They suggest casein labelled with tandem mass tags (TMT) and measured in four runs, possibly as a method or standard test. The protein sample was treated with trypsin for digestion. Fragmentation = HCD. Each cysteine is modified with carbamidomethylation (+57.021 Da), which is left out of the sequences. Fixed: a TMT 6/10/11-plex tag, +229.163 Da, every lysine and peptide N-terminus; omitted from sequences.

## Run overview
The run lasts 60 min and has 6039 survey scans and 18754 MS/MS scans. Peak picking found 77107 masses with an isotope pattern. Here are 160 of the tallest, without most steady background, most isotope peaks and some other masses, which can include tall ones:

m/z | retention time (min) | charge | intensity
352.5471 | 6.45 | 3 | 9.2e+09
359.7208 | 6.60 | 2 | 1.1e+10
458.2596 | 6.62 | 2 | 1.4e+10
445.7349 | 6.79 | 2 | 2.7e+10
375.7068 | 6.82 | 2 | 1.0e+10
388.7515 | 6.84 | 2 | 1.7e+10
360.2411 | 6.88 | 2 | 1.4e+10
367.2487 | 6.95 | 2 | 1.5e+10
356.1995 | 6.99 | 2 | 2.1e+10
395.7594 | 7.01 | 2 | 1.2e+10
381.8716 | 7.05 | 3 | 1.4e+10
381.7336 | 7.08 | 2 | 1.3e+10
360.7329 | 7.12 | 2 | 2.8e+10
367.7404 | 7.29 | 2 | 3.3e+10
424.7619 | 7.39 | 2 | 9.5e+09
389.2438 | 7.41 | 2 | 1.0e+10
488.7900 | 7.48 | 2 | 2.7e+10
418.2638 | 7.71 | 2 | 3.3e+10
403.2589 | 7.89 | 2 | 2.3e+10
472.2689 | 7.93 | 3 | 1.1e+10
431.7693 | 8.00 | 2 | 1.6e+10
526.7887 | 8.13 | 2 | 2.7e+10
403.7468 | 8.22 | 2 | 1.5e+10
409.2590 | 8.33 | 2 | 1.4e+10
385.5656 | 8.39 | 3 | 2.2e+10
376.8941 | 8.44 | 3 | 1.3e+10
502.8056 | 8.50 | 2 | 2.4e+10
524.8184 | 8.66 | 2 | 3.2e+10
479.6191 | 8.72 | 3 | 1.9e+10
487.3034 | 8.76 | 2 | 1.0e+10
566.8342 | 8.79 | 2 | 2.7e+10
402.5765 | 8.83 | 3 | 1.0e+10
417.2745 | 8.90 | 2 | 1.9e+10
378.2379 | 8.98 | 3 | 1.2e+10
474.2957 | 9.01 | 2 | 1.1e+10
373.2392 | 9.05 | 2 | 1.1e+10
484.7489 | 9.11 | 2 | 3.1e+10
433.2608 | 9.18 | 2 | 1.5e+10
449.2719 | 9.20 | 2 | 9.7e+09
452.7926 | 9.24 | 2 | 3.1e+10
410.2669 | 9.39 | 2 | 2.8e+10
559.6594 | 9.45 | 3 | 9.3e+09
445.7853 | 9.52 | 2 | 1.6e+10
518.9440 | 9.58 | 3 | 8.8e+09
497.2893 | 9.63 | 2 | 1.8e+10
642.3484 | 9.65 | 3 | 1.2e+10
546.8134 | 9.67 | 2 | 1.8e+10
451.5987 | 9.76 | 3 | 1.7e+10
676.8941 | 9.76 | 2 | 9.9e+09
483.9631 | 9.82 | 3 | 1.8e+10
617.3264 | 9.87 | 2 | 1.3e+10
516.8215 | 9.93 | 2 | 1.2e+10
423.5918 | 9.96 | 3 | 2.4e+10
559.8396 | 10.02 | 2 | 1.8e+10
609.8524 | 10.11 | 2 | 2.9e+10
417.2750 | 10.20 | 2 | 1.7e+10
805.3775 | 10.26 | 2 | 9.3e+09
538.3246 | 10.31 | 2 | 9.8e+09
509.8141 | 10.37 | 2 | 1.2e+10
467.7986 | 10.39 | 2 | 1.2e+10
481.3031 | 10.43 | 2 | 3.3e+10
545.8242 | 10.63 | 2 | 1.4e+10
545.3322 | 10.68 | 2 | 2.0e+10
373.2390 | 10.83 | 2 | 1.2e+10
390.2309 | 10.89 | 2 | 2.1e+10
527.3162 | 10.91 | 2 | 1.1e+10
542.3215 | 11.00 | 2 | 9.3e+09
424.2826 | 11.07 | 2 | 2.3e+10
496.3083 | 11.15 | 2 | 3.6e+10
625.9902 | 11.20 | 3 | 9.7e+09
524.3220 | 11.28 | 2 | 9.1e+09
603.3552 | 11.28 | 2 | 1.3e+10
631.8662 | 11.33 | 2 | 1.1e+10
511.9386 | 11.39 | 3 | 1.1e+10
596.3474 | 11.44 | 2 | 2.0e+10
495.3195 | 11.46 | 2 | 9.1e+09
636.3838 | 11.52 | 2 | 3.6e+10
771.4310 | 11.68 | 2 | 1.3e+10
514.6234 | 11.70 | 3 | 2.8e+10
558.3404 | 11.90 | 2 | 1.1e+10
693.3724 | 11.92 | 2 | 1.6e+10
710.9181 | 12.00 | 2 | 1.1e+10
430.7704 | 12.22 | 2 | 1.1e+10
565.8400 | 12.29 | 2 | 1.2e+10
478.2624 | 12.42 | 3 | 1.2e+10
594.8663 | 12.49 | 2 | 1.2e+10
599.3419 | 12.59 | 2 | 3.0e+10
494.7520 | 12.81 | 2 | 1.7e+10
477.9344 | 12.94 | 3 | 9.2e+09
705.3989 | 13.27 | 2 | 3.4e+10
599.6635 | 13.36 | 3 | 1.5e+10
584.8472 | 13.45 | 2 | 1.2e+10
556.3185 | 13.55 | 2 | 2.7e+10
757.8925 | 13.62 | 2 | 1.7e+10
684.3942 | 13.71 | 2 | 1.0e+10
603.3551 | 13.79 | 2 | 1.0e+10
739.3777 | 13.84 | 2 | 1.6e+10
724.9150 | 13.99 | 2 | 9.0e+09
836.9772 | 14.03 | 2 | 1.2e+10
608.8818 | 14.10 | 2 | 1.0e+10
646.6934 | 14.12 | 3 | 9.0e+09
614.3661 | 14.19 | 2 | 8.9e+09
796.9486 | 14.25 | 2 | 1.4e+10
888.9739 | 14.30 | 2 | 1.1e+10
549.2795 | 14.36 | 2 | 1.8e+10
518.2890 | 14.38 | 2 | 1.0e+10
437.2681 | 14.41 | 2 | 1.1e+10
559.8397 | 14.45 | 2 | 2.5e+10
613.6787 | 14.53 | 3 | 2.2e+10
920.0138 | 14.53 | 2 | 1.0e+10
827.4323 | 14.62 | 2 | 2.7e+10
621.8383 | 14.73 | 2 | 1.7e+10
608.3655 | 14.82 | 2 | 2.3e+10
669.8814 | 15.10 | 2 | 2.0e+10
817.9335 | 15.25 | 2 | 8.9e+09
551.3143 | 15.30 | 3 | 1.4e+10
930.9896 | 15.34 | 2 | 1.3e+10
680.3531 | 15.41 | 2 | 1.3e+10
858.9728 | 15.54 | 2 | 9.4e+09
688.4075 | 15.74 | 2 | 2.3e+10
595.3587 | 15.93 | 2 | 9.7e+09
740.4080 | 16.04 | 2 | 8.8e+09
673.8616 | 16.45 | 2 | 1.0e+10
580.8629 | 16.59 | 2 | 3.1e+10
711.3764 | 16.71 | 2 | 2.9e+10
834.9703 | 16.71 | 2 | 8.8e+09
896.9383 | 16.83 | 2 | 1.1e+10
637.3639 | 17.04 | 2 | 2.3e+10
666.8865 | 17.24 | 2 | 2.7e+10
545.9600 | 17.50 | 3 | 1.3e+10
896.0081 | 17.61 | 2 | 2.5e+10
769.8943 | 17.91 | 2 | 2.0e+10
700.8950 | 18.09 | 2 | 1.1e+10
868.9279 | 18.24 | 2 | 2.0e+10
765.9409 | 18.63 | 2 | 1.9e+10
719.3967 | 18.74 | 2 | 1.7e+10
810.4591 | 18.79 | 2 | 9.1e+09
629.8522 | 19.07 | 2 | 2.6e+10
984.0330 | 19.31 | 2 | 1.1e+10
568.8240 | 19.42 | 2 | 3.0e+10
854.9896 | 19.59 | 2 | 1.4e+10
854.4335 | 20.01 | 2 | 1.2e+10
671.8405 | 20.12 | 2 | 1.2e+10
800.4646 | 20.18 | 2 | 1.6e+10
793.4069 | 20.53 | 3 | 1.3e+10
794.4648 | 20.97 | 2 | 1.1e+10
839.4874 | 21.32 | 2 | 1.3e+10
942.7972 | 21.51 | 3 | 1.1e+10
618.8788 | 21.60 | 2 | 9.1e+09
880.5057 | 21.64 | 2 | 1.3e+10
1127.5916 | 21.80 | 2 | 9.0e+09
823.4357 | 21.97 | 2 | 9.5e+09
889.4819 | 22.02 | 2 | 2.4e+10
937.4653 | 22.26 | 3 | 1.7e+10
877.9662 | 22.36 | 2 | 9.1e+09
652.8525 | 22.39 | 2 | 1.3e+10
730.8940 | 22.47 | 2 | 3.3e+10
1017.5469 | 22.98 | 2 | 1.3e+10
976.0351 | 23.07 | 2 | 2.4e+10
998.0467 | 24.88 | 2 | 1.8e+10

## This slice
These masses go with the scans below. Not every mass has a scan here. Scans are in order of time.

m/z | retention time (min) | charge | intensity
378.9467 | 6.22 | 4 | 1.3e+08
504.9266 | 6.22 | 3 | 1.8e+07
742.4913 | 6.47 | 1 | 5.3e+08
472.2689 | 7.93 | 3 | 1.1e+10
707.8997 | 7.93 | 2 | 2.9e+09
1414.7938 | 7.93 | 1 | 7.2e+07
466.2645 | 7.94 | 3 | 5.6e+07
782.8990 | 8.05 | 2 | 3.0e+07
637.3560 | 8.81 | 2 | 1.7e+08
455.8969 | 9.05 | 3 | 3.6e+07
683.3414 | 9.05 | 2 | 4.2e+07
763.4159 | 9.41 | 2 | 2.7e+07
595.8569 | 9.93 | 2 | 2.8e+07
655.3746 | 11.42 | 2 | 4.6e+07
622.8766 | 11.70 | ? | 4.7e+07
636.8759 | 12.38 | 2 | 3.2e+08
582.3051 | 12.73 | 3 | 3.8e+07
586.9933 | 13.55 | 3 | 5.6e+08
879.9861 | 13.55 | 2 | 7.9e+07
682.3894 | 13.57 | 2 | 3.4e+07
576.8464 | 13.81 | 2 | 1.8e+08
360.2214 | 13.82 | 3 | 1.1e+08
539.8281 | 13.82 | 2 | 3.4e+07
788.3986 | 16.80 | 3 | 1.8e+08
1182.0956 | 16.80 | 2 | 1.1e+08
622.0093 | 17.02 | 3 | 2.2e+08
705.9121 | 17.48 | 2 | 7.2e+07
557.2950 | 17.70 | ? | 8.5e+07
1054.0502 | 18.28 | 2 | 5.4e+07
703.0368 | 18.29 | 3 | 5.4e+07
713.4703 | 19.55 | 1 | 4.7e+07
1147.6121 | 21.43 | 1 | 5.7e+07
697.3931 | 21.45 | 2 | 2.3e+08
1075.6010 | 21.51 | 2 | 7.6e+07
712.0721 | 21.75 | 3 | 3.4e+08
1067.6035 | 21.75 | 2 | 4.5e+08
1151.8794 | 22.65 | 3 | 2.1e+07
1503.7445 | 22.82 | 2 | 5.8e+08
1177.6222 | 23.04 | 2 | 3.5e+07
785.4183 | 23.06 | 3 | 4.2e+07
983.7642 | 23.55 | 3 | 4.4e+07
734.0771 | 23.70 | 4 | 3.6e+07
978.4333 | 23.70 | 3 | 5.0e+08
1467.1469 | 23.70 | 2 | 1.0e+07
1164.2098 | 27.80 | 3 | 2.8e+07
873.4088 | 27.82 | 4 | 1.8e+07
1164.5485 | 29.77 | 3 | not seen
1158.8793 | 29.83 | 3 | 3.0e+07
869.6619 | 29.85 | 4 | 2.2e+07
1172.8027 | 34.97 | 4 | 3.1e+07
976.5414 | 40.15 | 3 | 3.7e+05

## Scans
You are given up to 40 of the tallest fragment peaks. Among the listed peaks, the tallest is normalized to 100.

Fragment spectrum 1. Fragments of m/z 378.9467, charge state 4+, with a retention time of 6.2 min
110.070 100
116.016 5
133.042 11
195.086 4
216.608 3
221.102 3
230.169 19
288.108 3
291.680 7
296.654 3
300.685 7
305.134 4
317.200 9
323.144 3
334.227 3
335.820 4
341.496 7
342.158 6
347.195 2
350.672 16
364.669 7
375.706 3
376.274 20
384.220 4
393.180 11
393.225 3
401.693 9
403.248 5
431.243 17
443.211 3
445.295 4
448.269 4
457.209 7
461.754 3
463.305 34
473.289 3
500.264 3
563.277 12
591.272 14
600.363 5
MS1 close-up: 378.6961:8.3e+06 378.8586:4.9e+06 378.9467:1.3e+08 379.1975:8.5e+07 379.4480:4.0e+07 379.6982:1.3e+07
Ions assigned: 110.070: imm H, 133.042: imm C(cam), 195.086: int HG, 230.169: tag ion, 291.680: y3-H2O++, 300.685: y3++, 317.200: b1, 323.144: int HGQ, 364.669: b4++, 376.274: y1, 384.220: y5-H2O++, 393.180: b5++, 393.225: y5++, 403.248: a2, 431.243: b2, 445.295: y2-H2O, 457.209: b6++, 461.754: y6++, 463.305: y2, 563.277: a3, 591.272: b3, 600.363: y3
Best match: SNCHGQHSK, confident, 99%

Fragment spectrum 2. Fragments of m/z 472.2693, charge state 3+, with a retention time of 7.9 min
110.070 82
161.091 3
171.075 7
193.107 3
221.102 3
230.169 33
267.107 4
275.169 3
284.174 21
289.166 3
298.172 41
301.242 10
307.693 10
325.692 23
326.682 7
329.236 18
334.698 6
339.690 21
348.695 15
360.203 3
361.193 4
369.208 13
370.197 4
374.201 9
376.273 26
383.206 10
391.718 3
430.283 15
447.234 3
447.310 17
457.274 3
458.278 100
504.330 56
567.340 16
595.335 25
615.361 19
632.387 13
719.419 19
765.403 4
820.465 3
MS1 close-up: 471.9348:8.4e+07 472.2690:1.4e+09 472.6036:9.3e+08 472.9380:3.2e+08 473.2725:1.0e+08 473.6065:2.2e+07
Ions assigned: 110.070: imm H, 230.169: tag ion, 267.107: int EH, 289.166: b3-H2O++, 298.172: b3++, 301.242: a1, 329.236: b1, 339.690: b4-H2O++, 348.695: b4++, 376.273: y1, 383.206: b5-H2O++, 430.283: a2, 447.234: b6-H2O++, 447.310: y2, 458.278: b2, 504.330: y3, 567.340: a3, 595.335: b3, 615.361: y4-NH3, 632.387: y4, 719.419: y5, 765.403: b5-H2O, 820.465: y6
Best match: VEHTSQGAK, confident, 99%

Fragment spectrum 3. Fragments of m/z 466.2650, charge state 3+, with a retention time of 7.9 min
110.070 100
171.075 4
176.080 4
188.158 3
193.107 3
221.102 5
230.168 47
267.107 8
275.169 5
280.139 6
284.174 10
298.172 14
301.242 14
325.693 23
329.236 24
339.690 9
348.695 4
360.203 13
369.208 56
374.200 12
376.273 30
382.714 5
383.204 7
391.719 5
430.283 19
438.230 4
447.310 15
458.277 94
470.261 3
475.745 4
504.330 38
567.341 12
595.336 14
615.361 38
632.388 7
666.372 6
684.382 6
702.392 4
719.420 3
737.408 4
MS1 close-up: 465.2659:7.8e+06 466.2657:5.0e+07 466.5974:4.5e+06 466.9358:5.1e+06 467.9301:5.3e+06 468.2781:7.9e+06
Compared with scan 2, this peptide measures about 18.01 Da lighter. Shared peaks include that scan's b2, b3, b3++, y1, y2, y3, y4 and y5. Moved by the same mass, divided by the ion's charge: scan 2's b4++ to 339.690.
Ions assigned: 110.070: imm H, 171.075: int T[Dehydrated]S, 193.107: int HT[Dehydrated]-CO, 221.102: int HT[Dehydrated], 230.168: tag ion, 267.107: int EH, 298.172: b3++, 301.242: a1, 329.236: b1, 339.690: b4++, 374.200: b5-H2O++, 376.273: y1, 383.204: b5++, 430.283: a2, 438.230: b6-H2O++, 447.310: y2, 458.277: b2, 470.261: y7++, 475.745: b7++, 504.330: y3, 567.341: a3, 595.336: b3, 615.361: y4-NH3, 632.388: y4, 702.392: y5-NH3, 719.420: y5
Best match: VEHT[Dehydrated]SQGAK, probable, 85%; alternatively VEHTS[Dehydrated]QGAK, unlikely, 5%
The site of the modification is ambiguous.

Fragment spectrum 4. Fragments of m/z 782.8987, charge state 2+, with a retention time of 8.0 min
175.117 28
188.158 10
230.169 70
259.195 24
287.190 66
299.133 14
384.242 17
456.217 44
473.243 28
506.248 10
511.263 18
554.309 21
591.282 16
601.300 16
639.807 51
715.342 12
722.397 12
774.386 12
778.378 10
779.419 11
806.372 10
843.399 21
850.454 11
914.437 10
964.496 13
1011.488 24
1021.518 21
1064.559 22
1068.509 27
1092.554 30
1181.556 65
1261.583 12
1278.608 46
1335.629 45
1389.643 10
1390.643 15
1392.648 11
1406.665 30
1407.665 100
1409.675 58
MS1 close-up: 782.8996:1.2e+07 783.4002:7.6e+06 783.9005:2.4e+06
Ions assigned: 175.117: y1, 230.169: tag ion, 259.195: a1, 287.190: b1, 299.133: int P[Oxidation]GQ, 384.242: b2, 456.217: y4-NH3, 473.243: y4, 506.248: y11++, 554.309: b4, 591.282: y13++, 601.300: y6, 639.807: y14++, 715.342: y7, 722.397: b6, 774.386: precursor-NH3++, 779.419: b7, 843.399: y9, 850.454: b8, 914.437: y10, 964.496: b9, 1011.488: y11, 1021.518: b10, 1064.559: a11, 1068.509: y12, 1092.554: b11, 1181.556: y13, 1261.583: y14-NH3, 1278.608: y14
Best match: GPP[Oxidation]GPAGANGAP[Oxidation]GQR, likely, 75%

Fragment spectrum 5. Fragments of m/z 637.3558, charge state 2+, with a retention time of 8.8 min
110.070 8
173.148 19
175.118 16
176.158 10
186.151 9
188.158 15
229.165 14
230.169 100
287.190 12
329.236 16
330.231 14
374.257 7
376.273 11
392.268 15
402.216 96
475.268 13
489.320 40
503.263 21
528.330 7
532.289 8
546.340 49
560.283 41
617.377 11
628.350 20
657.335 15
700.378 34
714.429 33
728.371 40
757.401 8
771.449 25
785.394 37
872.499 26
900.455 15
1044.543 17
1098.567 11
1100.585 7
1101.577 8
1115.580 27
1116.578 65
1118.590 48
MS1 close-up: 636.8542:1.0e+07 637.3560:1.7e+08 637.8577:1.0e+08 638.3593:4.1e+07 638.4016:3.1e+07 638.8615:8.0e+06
Ions assigned: 230.169: tag ion, 287.190: b1, 376.273: y1, 402.216: b2, 475.268: a3, 489.320: y2, 503.263: b3, 528.330: y3-H2O, 532.289: a4, 546.340: y3, 560.283: b4, 617.377: y4, 628.350: precursor-H2O++, 657.335: b5, 700.378: a6, 714.429: y5, 728.371: b6, 757.401: a7, 771.449: y6, 785.394: b7, 872.499: y7
Best match: GDTGPAGP[Oxidation]K, probable, 90%

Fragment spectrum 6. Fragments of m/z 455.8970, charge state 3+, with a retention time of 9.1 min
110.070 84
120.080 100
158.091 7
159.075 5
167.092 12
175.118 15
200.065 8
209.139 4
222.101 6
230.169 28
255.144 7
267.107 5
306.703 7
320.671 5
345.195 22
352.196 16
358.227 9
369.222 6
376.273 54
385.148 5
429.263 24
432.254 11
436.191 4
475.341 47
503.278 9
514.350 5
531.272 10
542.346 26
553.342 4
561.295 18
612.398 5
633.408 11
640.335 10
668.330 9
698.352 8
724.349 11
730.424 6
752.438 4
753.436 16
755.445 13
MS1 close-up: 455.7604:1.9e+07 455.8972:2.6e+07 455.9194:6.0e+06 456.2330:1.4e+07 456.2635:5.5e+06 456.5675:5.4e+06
Ions assigned: 110.070: imm H, 158.091: y1-NH3, 175.118: y1, 230.169: tag ion, 345.195: b1, 432.254: y4, 503.278: a2, 531.272: b2, 561.295: y5, 640.335: a3, 668.330: b3, 698.352: y6
Best match: DWHHEVSAR, confident, 99%

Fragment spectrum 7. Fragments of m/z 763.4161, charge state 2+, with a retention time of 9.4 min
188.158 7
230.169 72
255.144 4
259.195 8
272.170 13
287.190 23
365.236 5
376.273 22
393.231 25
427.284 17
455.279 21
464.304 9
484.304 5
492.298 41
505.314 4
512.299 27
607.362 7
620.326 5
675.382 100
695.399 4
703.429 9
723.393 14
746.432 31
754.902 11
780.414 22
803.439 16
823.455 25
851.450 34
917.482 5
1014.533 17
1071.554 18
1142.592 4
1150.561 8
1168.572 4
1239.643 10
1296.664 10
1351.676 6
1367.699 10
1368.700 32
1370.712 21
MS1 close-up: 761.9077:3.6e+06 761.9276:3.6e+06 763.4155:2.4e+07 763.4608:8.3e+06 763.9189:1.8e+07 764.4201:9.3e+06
Ions assigned: 230.169: tag ion, 259.195: a1, 287.190: b1, 376.273: y1, 427.284: a3, 455.279: b3, 484.304: a4, 505.314: y2, 512.299: b4, 620.326: y11++, 675.382: y4, 695.399: a6, 723.393: b6, 754.902: precursor-NH3++, 780.414: b7, 803.439: y6, 823.455: a8, 851.450: b8, 917.482: y7, 1014.533: y8, 1071.554: y9, 1142.592: y10, 1150.561: b11, 1239.643: y11
Best match: GPAGPNGAP[Oxidation]GEK, likely, 75%

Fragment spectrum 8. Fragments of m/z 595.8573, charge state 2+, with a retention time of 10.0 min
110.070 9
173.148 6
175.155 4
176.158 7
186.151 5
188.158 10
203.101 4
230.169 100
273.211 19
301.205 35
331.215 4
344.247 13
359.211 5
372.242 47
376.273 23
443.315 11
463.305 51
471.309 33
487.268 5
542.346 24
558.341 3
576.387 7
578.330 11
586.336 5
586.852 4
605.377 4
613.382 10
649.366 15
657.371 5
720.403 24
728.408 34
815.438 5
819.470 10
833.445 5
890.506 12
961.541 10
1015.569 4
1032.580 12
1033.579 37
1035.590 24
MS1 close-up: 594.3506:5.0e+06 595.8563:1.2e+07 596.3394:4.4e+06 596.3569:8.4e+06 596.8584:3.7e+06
Ions assigned: 230.169: tag ion, 273.211: a1, 301.205: b1, 344.247: a2, 372.242: b2, 376.273: y1, 443.315: a3, 463.305: y2, 471.309: b3, 542.346: b4, 578.330: y3, 586.852: precursor-H2O++, 613.382: b5, 649.366: y4, 720.403: y5, 728.408: b6, 815.438: b7, 819.470: y6, 890.506: y7
Best match: AAVAADSK, confident, 99%

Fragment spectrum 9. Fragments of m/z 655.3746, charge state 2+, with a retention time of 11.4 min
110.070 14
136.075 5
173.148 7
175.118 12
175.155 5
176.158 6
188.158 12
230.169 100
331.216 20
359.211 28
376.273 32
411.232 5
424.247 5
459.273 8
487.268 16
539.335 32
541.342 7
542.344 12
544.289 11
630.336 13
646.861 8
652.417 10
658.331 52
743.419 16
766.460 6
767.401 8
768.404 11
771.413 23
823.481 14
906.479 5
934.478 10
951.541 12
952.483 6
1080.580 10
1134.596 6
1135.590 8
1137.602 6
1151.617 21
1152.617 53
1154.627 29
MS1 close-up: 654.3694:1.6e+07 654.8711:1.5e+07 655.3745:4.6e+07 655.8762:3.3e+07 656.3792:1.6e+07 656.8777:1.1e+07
Ions assigned: 136.075: imm Y, 230.169: tag ion, 331.216: a1, 359.211: b1, 376.273: y1, 459.273: a2, 487.268: b2, 539.335: y2, 544.289: b3, 630.336: a4, 646.861: precursor-NH3++, 652.417: y3, 658.331: b4, 743.419: a5, 766.460: y4, 771.413: b5, 823.481: y5, 906.479: a6, 934.478: b6, 951.541: y6
Best match: EQGNIYK, probable, 90%

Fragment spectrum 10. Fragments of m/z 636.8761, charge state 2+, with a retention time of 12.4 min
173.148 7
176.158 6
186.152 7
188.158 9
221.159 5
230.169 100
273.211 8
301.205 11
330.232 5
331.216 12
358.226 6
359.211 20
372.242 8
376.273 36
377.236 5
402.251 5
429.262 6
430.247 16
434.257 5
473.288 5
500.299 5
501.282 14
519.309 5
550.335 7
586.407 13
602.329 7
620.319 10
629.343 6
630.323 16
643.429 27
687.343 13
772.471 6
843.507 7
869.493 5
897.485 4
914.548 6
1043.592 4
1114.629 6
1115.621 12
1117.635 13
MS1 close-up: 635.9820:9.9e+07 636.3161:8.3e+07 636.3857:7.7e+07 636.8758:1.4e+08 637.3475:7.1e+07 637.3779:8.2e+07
Ions assigned: 230.169: tag ion, 331.216: a1, 359.211: b1, 376.273: y1, 402.251: a2, 430.247: b2, 473.288: a3, 501.282: b3, 586.407: y3, 602.329: a4, 630.323: b4, 643.429: y4, 687.343: b5, 772.471: y5, 843.507: y6, 869.493: a7, 897.485: b7, 914.548: y7
Best match: Q[Deamidated]AAEGPLK, confident, 99%

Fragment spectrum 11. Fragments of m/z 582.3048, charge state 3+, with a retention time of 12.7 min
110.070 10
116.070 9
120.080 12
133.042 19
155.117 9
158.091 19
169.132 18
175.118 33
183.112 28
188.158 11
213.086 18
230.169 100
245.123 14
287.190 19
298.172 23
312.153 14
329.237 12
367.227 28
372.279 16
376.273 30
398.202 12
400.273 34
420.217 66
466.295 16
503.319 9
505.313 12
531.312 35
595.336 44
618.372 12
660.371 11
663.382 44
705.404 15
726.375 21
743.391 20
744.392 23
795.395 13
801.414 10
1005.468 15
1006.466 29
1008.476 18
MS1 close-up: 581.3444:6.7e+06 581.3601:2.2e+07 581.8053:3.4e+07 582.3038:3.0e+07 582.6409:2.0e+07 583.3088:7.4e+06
Ions assigned: 110.070: imm H, 133.042: imm C(cam), 230.169: tag ion, 298.172: b3++, 367.227: b1, 376.273: y1, 466.295: b2, 505.313: y2, 595.336: b3, 663.382: y4, 726.375: b4
Best match: HVEMCPVGTEK, confident, 99%

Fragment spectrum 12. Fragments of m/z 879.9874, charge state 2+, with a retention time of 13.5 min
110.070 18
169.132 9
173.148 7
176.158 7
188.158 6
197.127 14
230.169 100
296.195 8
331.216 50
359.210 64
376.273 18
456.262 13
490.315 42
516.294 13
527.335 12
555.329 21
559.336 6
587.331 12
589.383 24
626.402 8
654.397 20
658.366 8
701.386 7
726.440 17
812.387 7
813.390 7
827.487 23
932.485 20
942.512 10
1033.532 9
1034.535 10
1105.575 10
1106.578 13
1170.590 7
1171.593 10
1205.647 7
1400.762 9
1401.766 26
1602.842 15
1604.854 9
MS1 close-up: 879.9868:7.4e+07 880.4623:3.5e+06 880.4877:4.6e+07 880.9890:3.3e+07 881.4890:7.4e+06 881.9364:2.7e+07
Ions assigned: 110.070: imm H, 169.132: int PV-CO, 197.127: int PV, 230.169: tag ion, 296.195: int PVV, 331.216: a1, 359.210: b1, 376.273: y1, 456.262: b2, 490.315: y2, 527.335: a3, 555.329: b3, 589.383: y3, 626.402: a4, 654.397: b4, 726.440: y4, 827.487: y5, 932.485: b6, 942.512: y6, 1033.532: b7, 1034.535: b7 isotope, 1105.575: y7, 1106.578: y7 isotope, 1170.590: b8, 1400.762: y10
Best match: EPVVYDTHVNK, confident, 99%

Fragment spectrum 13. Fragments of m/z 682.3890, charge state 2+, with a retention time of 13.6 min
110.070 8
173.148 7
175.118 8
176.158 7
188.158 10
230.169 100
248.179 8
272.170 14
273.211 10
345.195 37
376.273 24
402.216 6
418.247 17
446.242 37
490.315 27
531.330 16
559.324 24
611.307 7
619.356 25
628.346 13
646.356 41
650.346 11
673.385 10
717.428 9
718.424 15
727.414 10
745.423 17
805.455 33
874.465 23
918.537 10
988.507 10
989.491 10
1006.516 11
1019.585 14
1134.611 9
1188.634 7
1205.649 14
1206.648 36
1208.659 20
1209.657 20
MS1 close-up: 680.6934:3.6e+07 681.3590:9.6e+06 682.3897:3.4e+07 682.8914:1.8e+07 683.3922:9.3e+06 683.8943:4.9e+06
Ions assigned: 230.169: tag ion, 345.195: b1, 376.273: y1, 418.247: a2, 446.242: b2, 490.315: y2, 531.330: a3, 559.324: b3, 619.356: y3, 628.346: b4-H2O, 646.356: b4, 673.385: precursor-H2O++, 717.428: a5, 718.424: y4, 727.414: b5-H2O, 745.423: b5, 805.455: y5, 874.465: b6, 918.537: y6, 988.507: b7, 1019.585: y7
Best match: DTISVENK, confident, 99%

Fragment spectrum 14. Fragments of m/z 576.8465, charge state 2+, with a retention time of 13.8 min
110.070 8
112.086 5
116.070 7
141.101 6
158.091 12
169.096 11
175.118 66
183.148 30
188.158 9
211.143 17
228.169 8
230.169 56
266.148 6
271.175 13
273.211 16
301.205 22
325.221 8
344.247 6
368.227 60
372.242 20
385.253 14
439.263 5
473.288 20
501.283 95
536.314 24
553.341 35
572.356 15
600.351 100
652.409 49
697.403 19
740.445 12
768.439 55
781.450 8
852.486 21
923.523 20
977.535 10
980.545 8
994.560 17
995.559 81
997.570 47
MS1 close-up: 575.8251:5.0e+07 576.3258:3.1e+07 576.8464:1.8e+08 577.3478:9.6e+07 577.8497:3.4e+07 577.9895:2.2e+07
Ions assigned: 112.086: imm R-NH3, 141.101: int PA-CO, 158.091: y1-NH3, 169.096: int PA, 175.118: y1, 183.148: int PI-CO, 211.143: int PI, 230.169: tag ion, 266.148: int PAP, 271.175: y2-NH3, 273.211: a1, 301.205: b1, 344.247: a2, 368.227: y3-NH3, 372.242: b2, 385.253: y3, 439.263: y4-NH3, 473.288: a3, 501.283: b3, 536.314: y5-NH3, 553.341: y5, 572.356: a4, 600.351: b4, 652.409: y6, 697.403: b5, 740.445: a6, 768.439: b6, 781.450: y7, 852.486: y8
Best match: AAEVPAPIR, confident, 99%

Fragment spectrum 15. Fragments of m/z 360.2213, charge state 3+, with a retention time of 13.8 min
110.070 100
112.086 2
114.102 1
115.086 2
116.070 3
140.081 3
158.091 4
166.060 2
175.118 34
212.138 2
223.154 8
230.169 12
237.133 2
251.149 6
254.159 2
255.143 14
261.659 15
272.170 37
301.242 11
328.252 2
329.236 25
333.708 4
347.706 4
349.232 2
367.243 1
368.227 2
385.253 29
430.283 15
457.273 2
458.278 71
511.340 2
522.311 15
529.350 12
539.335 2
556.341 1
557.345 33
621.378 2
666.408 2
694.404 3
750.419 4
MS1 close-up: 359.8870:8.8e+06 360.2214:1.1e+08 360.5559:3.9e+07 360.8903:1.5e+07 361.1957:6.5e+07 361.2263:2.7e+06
Ions assigned: 110.070: imm H, 112.086: imm R-NH3, 158.091: y1-NH3, 175.118: y1, 223.154: int HL-CO, 230.169: tag ion, 237.133: int VH, 251.149: int HL, 254.159: y2-H2O, 255.143: y2-NH3, 261.659: y4++, 272.170: y2, 301.242: a1, 329.236: b1, 347.706: b4++, 367.243: y3-H2O, 368.227: y3-NH3, 385.253: y3, 430.283: a2, 458.278: b2, 522.311: y4, 529.350: a3, 539.335: b3-H2O, 557.345: b3, 621.378: y5, 666.408: a4, 694.404: b4, 750.419: y6
Best match: VEVHLPR, confident, 99%

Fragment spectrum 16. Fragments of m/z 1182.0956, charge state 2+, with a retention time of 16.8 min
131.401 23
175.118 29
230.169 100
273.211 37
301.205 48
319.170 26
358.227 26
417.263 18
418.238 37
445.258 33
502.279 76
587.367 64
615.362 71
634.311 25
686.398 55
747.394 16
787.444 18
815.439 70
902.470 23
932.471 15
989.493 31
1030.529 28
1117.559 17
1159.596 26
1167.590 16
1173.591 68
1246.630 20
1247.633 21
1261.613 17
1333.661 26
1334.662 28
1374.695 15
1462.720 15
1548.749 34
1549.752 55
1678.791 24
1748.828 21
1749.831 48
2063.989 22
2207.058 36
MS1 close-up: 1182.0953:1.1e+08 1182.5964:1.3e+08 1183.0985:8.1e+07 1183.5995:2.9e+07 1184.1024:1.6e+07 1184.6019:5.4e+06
Ions assigned: 175.118: y1, 230.169: tag ion, 273.211: a1, 301.205: b1, 319.170: y3, 358.227: b2, 417.263: a3, 418.238: y4, 445.258: b3, 502.279: b4, 587.367: a5, 615.362: b5, 634.311: y6, 686.398: b6, 747.394: y7, 787.444: a7, 815.439: b7, 902.470: b8, 932.471: y9, 989.493: y10, 1030.529: b9, 1117.559: b10, 1159.596: y12, 1173.591: precursor-NH3++, 1246.630: y13, 1247.633: y13 isotope, 1261.613: b12, 1333.661: y14, 1334.662: y14 isotope, 1374.695: b13, 1548.749: y16, 1549.752: y16 isotope, 1748.828: y18
Best match: AGSGIAESQSSGLGGQLSEVSGR, confident, 99%

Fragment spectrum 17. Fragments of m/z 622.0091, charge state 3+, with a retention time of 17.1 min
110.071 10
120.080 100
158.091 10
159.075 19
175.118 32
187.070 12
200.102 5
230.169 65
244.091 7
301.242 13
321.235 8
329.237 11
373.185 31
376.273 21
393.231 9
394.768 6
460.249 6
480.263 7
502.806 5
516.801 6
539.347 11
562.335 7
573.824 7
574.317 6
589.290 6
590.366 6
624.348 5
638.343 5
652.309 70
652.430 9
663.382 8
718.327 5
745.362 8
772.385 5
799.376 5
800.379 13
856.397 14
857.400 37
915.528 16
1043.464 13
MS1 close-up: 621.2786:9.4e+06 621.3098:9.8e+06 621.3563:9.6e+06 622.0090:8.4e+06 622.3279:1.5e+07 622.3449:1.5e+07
Ions assigned: 120.080: imm F, 230.169: tag ion, 373.185: b4++, 376.273: y1, 562.335: y3, 663.382: y4, 745.362: b4
Best match: ERDDLVPFTGEK, probable, 90%

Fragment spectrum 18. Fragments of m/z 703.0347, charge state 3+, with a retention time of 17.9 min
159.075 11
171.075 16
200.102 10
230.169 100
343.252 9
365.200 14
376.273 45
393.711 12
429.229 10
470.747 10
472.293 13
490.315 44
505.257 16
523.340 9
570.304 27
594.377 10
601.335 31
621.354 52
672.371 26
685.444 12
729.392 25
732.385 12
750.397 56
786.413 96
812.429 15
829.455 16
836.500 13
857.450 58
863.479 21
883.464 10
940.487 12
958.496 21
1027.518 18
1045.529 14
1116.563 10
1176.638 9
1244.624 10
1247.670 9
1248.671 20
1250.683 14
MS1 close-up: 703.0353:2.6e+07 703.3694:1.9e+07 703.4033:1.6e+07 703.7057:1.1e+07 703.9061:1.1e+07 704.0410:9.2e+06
Ions assigned: 159.075: int SA, 200.102: int AQ, 230.169: tag ion, 343.252: b1, 376.273: y1, 472.293: b2, 490.315: y2, 601.335: b3, 621.354: y3, 672.371: b4, 729.392: b5, 732.385: y4-H2O, 750.397: y4, 786.413: b6, 829.455: a7, 857.450: b7, 863.479: y5, 940.487: b8-H2O, 958.496: b8, 1027.518: b9-H2O, 1045.529: b9, 1116.563: b10, 1244.624: b11
Best match: LEEAGGATSAQIEMNK, confident, 99%

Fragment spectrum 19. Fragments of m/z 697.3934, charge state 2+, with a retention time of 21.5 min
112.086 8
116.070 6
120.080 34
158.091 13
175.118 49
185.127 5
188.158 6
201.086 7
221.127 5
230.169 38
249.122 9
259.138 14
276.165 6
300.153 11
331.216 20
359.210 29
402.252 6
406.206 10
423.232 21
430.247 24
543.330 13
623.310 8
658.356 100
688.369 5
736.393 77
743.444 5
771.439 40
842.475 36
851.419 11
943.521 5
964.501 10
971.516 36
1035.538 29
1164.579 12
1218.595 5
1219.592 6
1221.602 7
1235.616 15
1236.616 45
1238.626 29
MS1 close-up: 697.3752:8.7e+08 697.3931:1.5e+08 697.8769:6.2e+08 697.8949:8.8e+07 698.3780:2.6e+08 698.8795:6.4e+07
Ions assigned: 112.086: imm R-NH3, 158.091: y1-NH3, 175.118: y1, 230.169: tag ion, 331.216: b1
Best match: TGIYEALELR, possible, 40%; alternatively EAPEPRPGRR, unlikely, 5%
The evidence is split between these peptides.

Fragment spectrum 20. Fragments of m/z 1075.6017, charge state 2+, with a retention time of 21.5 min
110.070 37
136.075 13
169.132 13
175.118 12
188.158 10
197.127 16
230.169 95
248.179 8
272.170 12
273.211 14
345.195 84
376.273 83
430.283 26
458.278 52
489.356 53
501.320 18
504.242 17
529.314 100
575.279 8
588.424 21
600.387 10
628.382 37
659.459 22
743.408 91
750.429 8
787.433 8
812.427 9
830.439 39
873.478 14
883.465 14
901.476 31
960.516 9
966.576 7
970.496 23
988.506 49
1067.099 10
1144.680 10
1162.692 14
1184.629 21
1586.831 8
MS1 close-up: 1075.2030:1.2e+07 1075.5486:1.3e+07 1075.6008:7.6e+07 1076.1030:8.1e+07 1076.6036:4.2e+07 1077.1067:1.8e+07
Ions assigned: nothing assigned
Best match: unidentified

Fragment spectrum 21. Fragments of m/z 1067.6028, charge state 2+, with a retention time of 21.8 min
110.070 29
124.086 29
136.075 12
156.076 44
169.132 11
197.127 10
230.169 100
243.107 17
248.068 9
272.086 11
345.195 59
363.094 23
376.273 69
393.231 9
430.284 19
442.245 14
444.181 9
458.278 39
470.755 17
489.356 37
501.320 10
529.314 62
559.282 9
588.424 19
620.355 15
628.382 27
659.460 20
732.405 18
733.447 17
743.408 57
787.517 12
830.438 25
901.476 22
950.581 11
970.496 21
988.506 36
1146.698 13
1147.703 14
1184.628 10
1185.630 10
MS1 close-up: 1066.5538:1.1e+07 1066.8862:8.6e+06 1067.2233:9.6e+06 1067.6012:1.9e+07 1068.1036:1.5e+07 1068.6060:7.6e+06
Ions assigned: 136.075: imm Y, 169.132: int PV-CO, 197.127: int PV, 230.169: tag ion, 345.195: b1, 376.273: y1, 430.284: a2, 458.278: b2, 489.356: y2, 501.320: a3, 529.314: b3, 559.282: int PVYQA, 588.424: y3, 628.382: b4, 659.460: y4, 743.408: b5, 787.517: y5, 830.438: b6, 901.476: b7, 950.581: y6, 970.496: b8-H2O, 988.506: b8, 1146.698: y8, 1147.703: y8 isotope, 1184.628: b10, 1185.630: b10 isotope
Best match: DLAVDSASPVYQAVIK, confident, 99%

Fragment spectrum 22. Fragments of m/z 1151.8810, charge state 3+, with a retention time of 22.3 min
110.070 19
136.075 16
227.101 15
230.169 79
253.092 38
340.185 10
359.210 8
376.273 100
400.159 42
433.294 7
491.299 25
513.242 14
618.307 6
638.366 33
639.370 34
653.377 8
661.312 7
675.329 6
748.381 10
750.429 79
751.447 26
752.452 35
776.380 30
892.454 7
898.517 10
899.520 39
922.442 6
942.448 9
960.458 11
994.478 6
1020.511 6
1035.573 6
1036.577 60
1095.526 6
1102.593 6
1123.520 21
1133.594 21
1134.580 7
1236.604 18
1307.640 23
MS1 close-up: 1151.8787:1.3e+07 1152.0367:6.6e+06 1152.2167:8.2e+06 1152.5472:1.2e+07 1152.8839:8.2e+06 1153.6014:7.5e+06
Ions assigned: 110.070: imm H, 136.075: imm Y, 230.169: tag ion, 340.185: int PEI, 359.210: b1, 376.273: y1, 433.294: y2, 618.307: b3, 653.377: y4, 675.329: b4, 748.381: a5, 750.429: y5, 776.380: b5, 942.448: b7-H2O, 960.458: b7, 1095.526: a8, 1123.520: b8, 1236.604: b9, 1307.640: b10
Best match: EVCGTPSYLAPEIIQCSMDEGHPGYGK, probable, 90%

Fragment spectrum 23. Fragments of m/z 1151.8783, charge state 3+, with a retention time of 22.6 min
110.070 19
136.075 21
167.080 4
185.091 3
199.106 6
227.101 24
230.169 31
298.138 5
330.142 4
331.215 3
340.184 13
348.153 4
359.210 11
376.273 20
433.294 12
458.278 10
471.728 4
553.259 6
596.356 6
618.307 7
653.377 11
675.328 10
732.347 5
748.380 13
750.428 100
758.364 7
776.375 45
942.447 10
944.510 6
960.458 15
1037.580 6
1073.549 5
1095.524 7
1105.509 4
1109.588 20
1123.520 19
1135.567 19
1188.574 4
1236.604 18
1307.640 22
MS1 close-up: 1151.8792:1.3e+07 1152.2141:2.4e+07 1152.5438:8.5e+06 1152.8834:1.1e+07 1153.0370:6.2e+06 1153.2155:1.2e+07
Same precursor as scan 22 and at about the same time. Shared peaks include scan 22's b7, b8, b9, b10, y1, y2, y4 and y5.
Ions assigned: 110.070: imm H, 136.075: imm Y, 167.080: int PS-H2O, 185.091: int PS, 199.106: int TP, 227.101: int PE, 230.169: tag ion, 298.138: int APE, 330.142: int PSY-H2O, 331.215: a1, 340.184: int PEI, 348.153: int PSY, 359.210: b1, 376.273: y1, 433.294: y2, 458.278: b2, 596.356: y3, 618.307: b3, 653.377: y4, 675.328: b4, 748.380: a5, 750.428: y5, 758.364: b5-H2O, 776.375: b5, 942.447: b7-H2O, 944.510: y7, 960.458: b7, 1073.549: y8, 1095.524: a8, 1105.509: b8-H2O, 1123.520: b8, 1188.574: y9, 1236.604: b9, 1307.640: b10
Best match: EVCGTPSYLAPEIIQCSMDEGHPGYGK, confident, 99%

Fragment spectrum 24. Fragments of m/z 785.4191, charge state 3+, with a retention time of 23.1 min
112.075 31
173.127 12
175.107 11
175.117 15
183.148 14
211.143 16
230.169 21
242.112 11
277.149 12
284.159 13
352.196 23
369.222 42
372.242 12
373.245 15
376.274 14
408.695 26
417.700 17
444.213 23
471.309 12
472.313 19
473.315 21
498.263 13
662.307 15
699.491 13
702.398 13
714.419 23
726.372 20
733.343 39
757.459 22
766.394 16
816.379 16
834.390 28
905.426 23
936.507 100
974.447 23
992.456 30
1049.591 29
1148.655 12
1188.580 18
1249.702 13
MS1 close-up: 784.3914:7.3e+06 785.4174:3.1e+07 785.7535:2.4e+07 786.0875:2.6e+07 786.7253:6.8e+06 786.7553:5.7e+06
Ions assigned: 175.117: y1, 183.148: int LP-CO, 211.143: int LP, 230.169: tag ion, 352.196: y3-NH3, 369.222: y3, 498.263: y4, 662.307: b4, 726.372: y6, 733.343: b5, 816.379: b6-H2O, 834.390: b6, 905.426: b7, 936.507: y8, 974.447: b8-H2O, 992.456: b8, 1049.591: y9, 1148.655: y10, 1188.580: b10-H2O, 1249.702: y11
Best match: GQCSATASLTVLPLVEEPPR, confident, 99%

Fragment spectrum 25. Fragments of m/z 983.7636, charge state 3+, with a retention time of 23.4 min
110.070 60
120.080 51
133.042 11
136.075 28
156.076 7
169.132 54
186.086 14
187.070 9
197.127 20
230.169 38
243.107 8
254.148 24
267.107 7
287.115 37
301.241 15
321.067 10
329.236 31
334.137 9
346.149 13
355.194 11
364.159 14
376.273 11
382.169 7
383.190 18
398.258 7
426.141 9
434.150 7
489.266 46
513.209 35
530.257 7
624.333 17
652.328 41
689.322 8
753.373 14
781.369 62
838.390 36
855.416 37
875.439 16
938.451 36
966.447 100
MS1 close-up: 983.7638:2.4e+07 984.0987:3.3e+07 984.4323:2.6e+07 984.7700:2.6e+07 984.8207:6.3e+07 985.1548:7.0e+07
Ions assigned: 110.070: imm H, 120.080: imm F, 133.042: imm C(cam), 136.075: imm Y, 169.132: int PV-CO, 186.086: int GQ, 187.070: int EG, 197.127: int PV, 230.169: tag ion, 243.107: int QN, 254.148: int PVG, 267.107: int EH, 287.115: y2, 301.241: a1, 321.067: int CC, 329.236: b1, 334.137: int GEF, 346.149: int PEH-H2O, 364.159: int PEH, 383.190: int PVGE, 434.150: int ICC, 489.266: b2, 513.209: y4, 530.257: int PVGEF, 624.333: a3, 652.328: b3, 753.373: a4, 781.369: b4, 838.390: b5, 938.451: a6, 966.447: b6
Best match: VCYEGQPVGEFICCLQNH[Oxidation]PEHM, likely, 65%; alternatively VCYEGQP[Oxidation]VGEFICCLQNHPEHM, unlikely, 25%
The site of the modification is ambiguous.

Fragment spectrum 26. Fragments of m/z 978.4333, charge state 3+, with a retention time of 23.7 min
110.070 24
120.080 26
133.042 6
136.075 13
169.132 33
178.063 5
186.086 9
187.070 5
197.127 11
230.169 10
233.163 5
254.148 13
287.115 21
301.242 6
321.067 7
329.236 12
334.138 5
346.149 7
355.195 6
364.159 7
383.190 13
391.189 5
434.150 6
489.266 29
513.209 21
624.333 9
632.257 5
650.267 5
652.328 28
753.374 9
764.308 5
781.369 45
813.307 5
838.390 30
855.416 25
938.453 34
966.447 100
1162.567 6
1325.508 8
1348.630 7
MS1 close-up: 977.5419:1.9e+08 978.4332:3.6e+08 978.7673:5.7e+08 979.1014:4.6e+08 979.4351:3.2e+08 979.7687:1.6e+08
Ions assigned: 110.070: imm H, 120.080: imm F, 133.042: imm C(cam), 136.075: imm Y, 169.132: int PV-CO, 186.086: int GQ, 187.070: int EG, 197.127: int PV, 230.169: tag ion, 254.148: int PVG, 287.115: y2, 301.242: a1, 321.067: int CC, 329.236: b1, 334.138: int GEF, 346.149: int HPE-H2O, 364.159: int HPE, 383.190: int PVGE, 434.150: int ICC, 489.266: b2, 513.209: y4, 624.333: a3, 632.257: y5-H2O, 650.267: y5, 652.328: b3, 753.374: a4, 764.308: y6, 781.369: b4, 838.390: b5, 938.453: a6, 966.447: b6, 1162.567: b8, 1325.508: y10, 1348.630: b10
Best match: VCYEGQPVGEFICCLQNHPEHM, confident, 99%

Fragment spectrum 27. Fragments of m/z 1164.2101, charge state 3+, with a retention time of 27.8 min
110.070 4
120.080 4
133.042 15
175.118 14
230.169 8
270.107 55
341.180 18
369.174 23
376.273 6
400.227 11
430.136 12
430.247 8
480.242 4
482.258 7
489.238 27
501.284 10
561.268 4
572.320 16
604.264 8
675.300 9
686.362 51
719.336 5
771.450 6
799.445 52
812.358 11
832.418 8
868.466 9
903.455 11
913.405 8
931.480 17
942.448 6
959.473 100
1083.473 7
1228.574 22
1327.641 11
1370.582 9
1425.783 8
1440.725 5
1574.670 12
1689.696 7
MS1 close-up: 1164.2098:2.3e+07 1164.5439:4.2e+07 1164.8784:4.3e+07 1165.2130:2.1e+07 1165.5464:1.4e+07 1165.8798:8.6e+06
Ions assigned: 110.070: imm H, 120.080: imm F, 133.042: imm C(cam), 175.118: y1, 230.169: tag ion, 270.107: int PGD, 369.174: int PGDV, 430.136: int CPGD, 430.247: b2, 482.258: int PGDVI, 489.238: y4, 501.284: b3, 572.320: b4, 604.264: y5, 675.300: y6, 686.362: b5, 771.450: a6, 799.445: b6, 812.358: y7, 913.405: y8, 931.480: a7, 942.448: b7-NH3, 959.473: b7, 1083.473: y10-CH4SO, 1228.574: b10, 1327.641: b11, 1370.582: y13-CH4SO, 1440.725: b12, 1574.670: y15-CH4SO, 1689.696: y16-CH4SO
Best match: AEAANLCPGDVILAIDGFGTESM[Oxidation]THADAQDR, confident, 99%

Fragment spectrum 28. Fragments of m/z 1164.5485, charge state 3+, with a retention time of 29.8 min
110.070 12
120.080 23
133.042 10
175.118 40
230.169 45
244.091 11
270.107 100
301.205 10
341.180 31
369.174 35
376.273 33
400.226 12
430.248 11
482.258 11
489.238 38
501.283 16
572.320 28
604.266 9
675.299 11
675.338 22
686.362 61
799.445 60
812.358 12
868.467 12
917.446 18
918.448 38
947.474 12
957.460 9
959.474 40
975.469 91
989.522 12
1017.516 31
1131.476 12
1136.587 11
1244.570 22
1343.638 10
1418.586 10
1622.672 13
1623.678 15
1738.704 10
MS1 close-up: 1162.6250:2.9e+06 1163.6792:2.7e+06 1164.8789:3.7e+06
Ions assigned: 110.070: imm H, 120.080: imm F, 133.042: imm C(cam), 175.118: y1, 230.169: tag ion, 244.091: int QD, 301.205: b1, 430.248: b2, 489.238: y4, 501.283: b3, 572.320: b4, 604.266: y5, 675.299: y6, 686.362: b5, 799.445: b6, 812.358: y7, 959.474: b7, 1131.476: y10, 1244.570: b10, 1343.638: b11, 1418.586: y13, 1622.672: y15, 1623.678: y15 isotope
Best match: AEAANLCP[Oxidation]GDVILAIDGFGTESMTHADAQDR picked at isotope +1, confident, 99%

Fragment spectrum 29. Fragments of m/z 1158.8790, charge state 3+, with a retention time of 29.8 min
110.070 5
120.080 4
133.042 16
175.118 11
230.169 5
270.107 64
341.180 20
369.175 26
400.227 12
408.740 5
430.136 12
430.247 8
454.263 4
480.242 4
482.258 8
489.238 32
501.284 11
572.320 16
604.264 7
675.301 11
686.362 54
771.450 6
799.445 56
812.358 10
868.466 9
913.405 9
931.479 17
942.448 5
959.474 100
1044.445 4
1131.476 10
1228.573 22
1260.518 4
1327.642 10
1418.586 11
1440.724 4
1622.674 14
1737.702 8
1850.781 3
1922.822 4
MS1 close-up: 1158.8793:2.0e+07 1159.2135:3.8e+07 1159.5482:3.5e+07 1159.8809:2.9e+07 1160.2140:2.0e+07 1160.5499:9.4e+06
Against scan 27, this peptide measures about 15.99 Da lighter. The peaks in common include that scan's b11, b12, y1, y4, y5, y6, y7 and y8.
Ions assigned: 110.070: imm H, 120.080: imm F, 133.042: imm C(cam), 175.118: y1, 230.169: tag ion, 270.107: int PGD, 369.175: int PGDV, 430.136: int CPGD, 430.247: b2, 482.258: int PGDVI, 489.238: y4, 501.284: b3, 572.320: b4, 604.264: y5, 675.301: y6, 686.362: b5, 771.450: a6, 799.445: b6, 812.358: y7, 913.405: y8, 931.479: a7, 942.448: b7-NH3, 959.474: b7, 1044.445: y9, 1131.476: y10, 1228.573: b10, 1260.518: y11, 1327.642: b11, 1418.586: y13, 1440.724: b12, 1622.674: y15, 1737.702: y16, 1850.781: y17
Best match: AEAANLCPGDVILAIDGFGTESMTHADAQDR, confident, 99%

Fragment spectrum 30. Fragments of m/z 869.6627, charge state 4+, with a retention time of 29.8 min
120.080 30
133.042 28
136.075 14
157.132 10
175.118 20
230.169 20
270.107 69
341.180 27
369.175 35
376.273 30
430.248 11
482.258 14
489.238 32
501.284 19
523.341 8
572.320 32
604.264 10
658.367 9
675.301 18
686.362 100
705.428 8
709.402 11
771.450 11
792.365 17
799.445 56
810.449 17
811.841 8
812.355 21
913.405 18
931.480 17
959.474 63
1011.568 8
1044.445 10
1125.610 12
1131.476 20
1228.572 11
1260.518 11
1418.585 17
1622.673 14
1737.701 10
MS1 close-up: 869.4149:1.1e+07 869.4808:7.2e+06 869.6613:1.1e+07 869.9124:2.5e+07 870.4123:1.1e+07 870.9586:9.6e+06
Ions assigned: 120.080: imm F, 133.042: imm C(cam), 175.118: y1, 230.169: tag ion, 270.107: int PGD, 369.175: int PGDV, 430.248: b2, 482.258: int PGDVI, 489.238: y4, 501.284: b3, 572.320: b4, 604.264: y5, 658.367: a5, 675.301: y6, 686.362: b5, 771.450: a6, 799.445: b6, 811.841: y15++, 812.355: y7, 913.405: y8, 931.480: a7, 959.474: b7, 1044.445: y9, 1131.476: y10, 1228.572: b10, 1260.518: y11, 1418.585: y13, 1622.673: y15, 1737.701: y16
Best match: AEAANLCPGDVILAIDGFGTESMTHADAQDR picked at isotope +1, confident, 99%

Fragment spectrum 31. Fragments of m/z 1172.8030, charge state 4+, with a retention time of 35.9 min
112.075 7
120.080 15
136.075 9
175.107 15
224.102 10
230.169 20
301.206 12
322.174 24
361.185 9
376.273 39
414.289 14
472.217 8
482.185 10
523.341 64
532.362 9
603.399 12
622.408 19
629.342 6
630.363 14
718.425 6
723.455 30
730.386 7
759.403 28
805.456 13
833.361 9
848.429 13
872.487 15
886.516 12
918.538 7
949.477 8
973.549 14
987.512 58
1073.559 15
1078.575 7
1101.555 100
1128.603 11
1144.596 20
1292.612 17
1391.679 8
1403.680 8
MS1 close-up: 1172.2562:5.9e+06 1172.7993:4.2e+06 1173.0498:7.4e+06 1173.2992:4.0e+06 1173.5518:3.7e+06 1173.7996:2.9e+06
Ions assigned: nothing assigned
Best match: none found

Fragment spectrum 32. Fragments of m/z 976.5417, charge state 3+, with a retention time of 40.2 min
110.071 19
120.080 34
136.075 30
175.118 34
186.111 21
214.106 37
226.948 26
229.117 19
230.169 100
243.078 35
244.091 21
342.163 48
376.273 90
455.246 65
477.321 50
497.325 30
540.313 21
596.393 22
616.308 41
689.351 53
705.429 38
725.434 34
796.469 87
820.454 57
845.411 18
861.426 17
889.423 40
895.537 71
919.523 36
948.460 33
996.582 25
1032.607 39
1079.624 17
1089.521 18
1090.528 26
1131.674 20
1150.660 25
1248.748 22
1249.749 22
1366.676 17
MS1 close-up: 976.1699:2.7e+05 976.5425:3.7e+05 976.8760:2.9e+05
Ions assigned: 229.117: int VE, 230.169: tag ion, 244.091: int QD, 376.273: y1, 477.321: y2, 497.325: b3, 596.393: b4, 705.429: y4, 725.434: b5, 796.469: b6, 820.454: y5, 895.537: b7, 919.523: y6, 996.582: b8, 1032.607: y7, 1079.624: b9-H2O, 1131.674: y8, 1150.660: b10-H2O
Best match: PAVVEAVTTAGSQDIQVLVDEVTK, confident, 99%

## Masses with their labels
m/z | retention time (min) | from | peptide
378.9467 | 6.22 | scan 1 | SNCHGQHSK
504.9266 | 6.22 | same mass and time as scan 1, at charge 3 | SNCHGQHSK
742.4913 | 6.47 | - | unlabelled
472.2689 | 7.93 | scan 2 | VEHTSQGAK
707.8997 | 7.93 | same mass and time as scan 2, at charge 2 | VEHTSQGAK
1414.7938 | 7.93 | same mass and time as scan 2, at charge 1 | VEHTSQGAK
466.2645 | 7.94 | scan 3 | VEHT[Dehydrated]SQGAK (site uncertain)
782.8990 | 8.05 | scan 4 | GPP[Oxidation]GPAGANGAP[Oxidation]GQR (uncertain)
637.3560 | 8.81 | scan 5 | GDTGPAGP[Oxidation]K
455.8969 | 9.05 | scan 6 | DWHHEVSAR
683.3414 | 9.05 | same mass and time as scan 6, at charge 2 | DWHHEVSAR
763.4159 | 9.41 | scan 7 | GPAGPNGAP[Oxidation]GEK (uncertain)
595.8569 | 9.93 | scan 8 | AAVAADSK
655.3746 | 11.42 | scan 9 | EQGNIYK
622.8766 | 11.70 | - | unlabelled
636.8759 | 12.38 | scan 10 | Q[Deamidated]AAEGPLK
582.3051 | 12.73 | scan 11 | HVEMCPVGTEK
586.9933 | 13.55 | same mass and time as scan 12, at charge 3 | EPVVYDTHVNK
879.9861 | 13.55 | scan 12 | EPVVYDTHVNK
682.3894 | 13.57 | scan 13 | DTISVENK
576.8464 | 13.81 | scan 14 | AAEVPAPIR
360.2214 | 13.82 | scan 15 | VEVHLPR
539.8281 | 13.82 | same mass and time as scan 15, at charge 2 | VEVHLPR
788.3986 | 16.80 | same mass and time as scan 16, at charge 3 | AGSGIAESQSSGLGGQLSEVSGR
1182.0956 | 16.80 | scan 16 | AGSGIAESQSSGLGGQLSEVSGR
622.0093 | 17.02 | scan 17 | ERDDLVPFTGEK
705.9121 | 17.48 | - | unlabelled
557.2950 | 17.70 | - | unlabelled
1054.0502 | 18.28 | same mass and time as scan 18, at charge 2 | LEEAGGATSAQIEMNK
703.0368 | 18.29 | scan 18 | LEEAGGATSAQIEMNK
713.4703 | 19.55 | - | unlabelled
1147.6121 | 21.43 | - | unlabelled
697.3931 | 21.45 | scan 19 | TGIYEALELR (only a guess)
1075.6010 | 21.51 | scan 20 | unlabelled
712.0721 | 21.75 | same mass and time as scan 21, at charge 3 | DLAVDSASPVYQAVIK
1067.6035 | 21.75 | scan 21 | DLAVDSASPVYQAVIK
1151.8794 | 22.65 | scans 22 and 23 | EVCGTPSYLAPEIIQCSMDEGHPGYGK
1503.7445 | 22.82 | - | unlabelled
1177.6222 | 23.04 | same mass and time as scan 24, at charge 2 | GQCSATASLTVLPLVEEPPR
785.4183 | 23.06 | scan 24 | GQCSATASLTVLPLVEEPPR
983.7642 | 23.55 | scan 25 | VCYEGQPVGEFICCLQNH[Oxidation]PEHM (site uncertain)
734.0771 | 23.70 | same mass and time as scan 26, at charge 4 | VCYEGQPVGEFICCLQNHPEHM
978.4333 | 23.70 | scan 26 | VCYEGQPVGEFICCLQNHPEHM
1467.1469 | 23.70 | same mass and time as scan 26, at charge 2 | VCYEGQPVGEFICCLQNHPEHM
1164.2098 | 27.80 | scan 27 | AEAANLCPGDVILAIDGFGTESM[Oxidation]THADAQDR
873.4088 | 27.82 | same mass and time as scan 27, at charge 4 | AEAANLCPGDVILAIDGFGTESM[Oxidation]THADAQDR
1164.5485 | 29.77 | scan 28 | AEAANLCP[Oxidation]GDVILAIDGFGTESMTHADAQDR picked at isotope +1
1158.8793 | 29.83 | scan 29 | AEAANLCPGDVILAIDGFGTESMTHADAQDR
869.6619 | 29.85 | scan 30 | AEAANLCPGDVILAIDGFGTESMTHADAQDR picked at isotope +1
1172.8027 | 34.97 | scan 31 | unlabelled
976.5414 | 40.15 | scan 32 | PAVVEAVTTAGSQDIQVLVDEVTK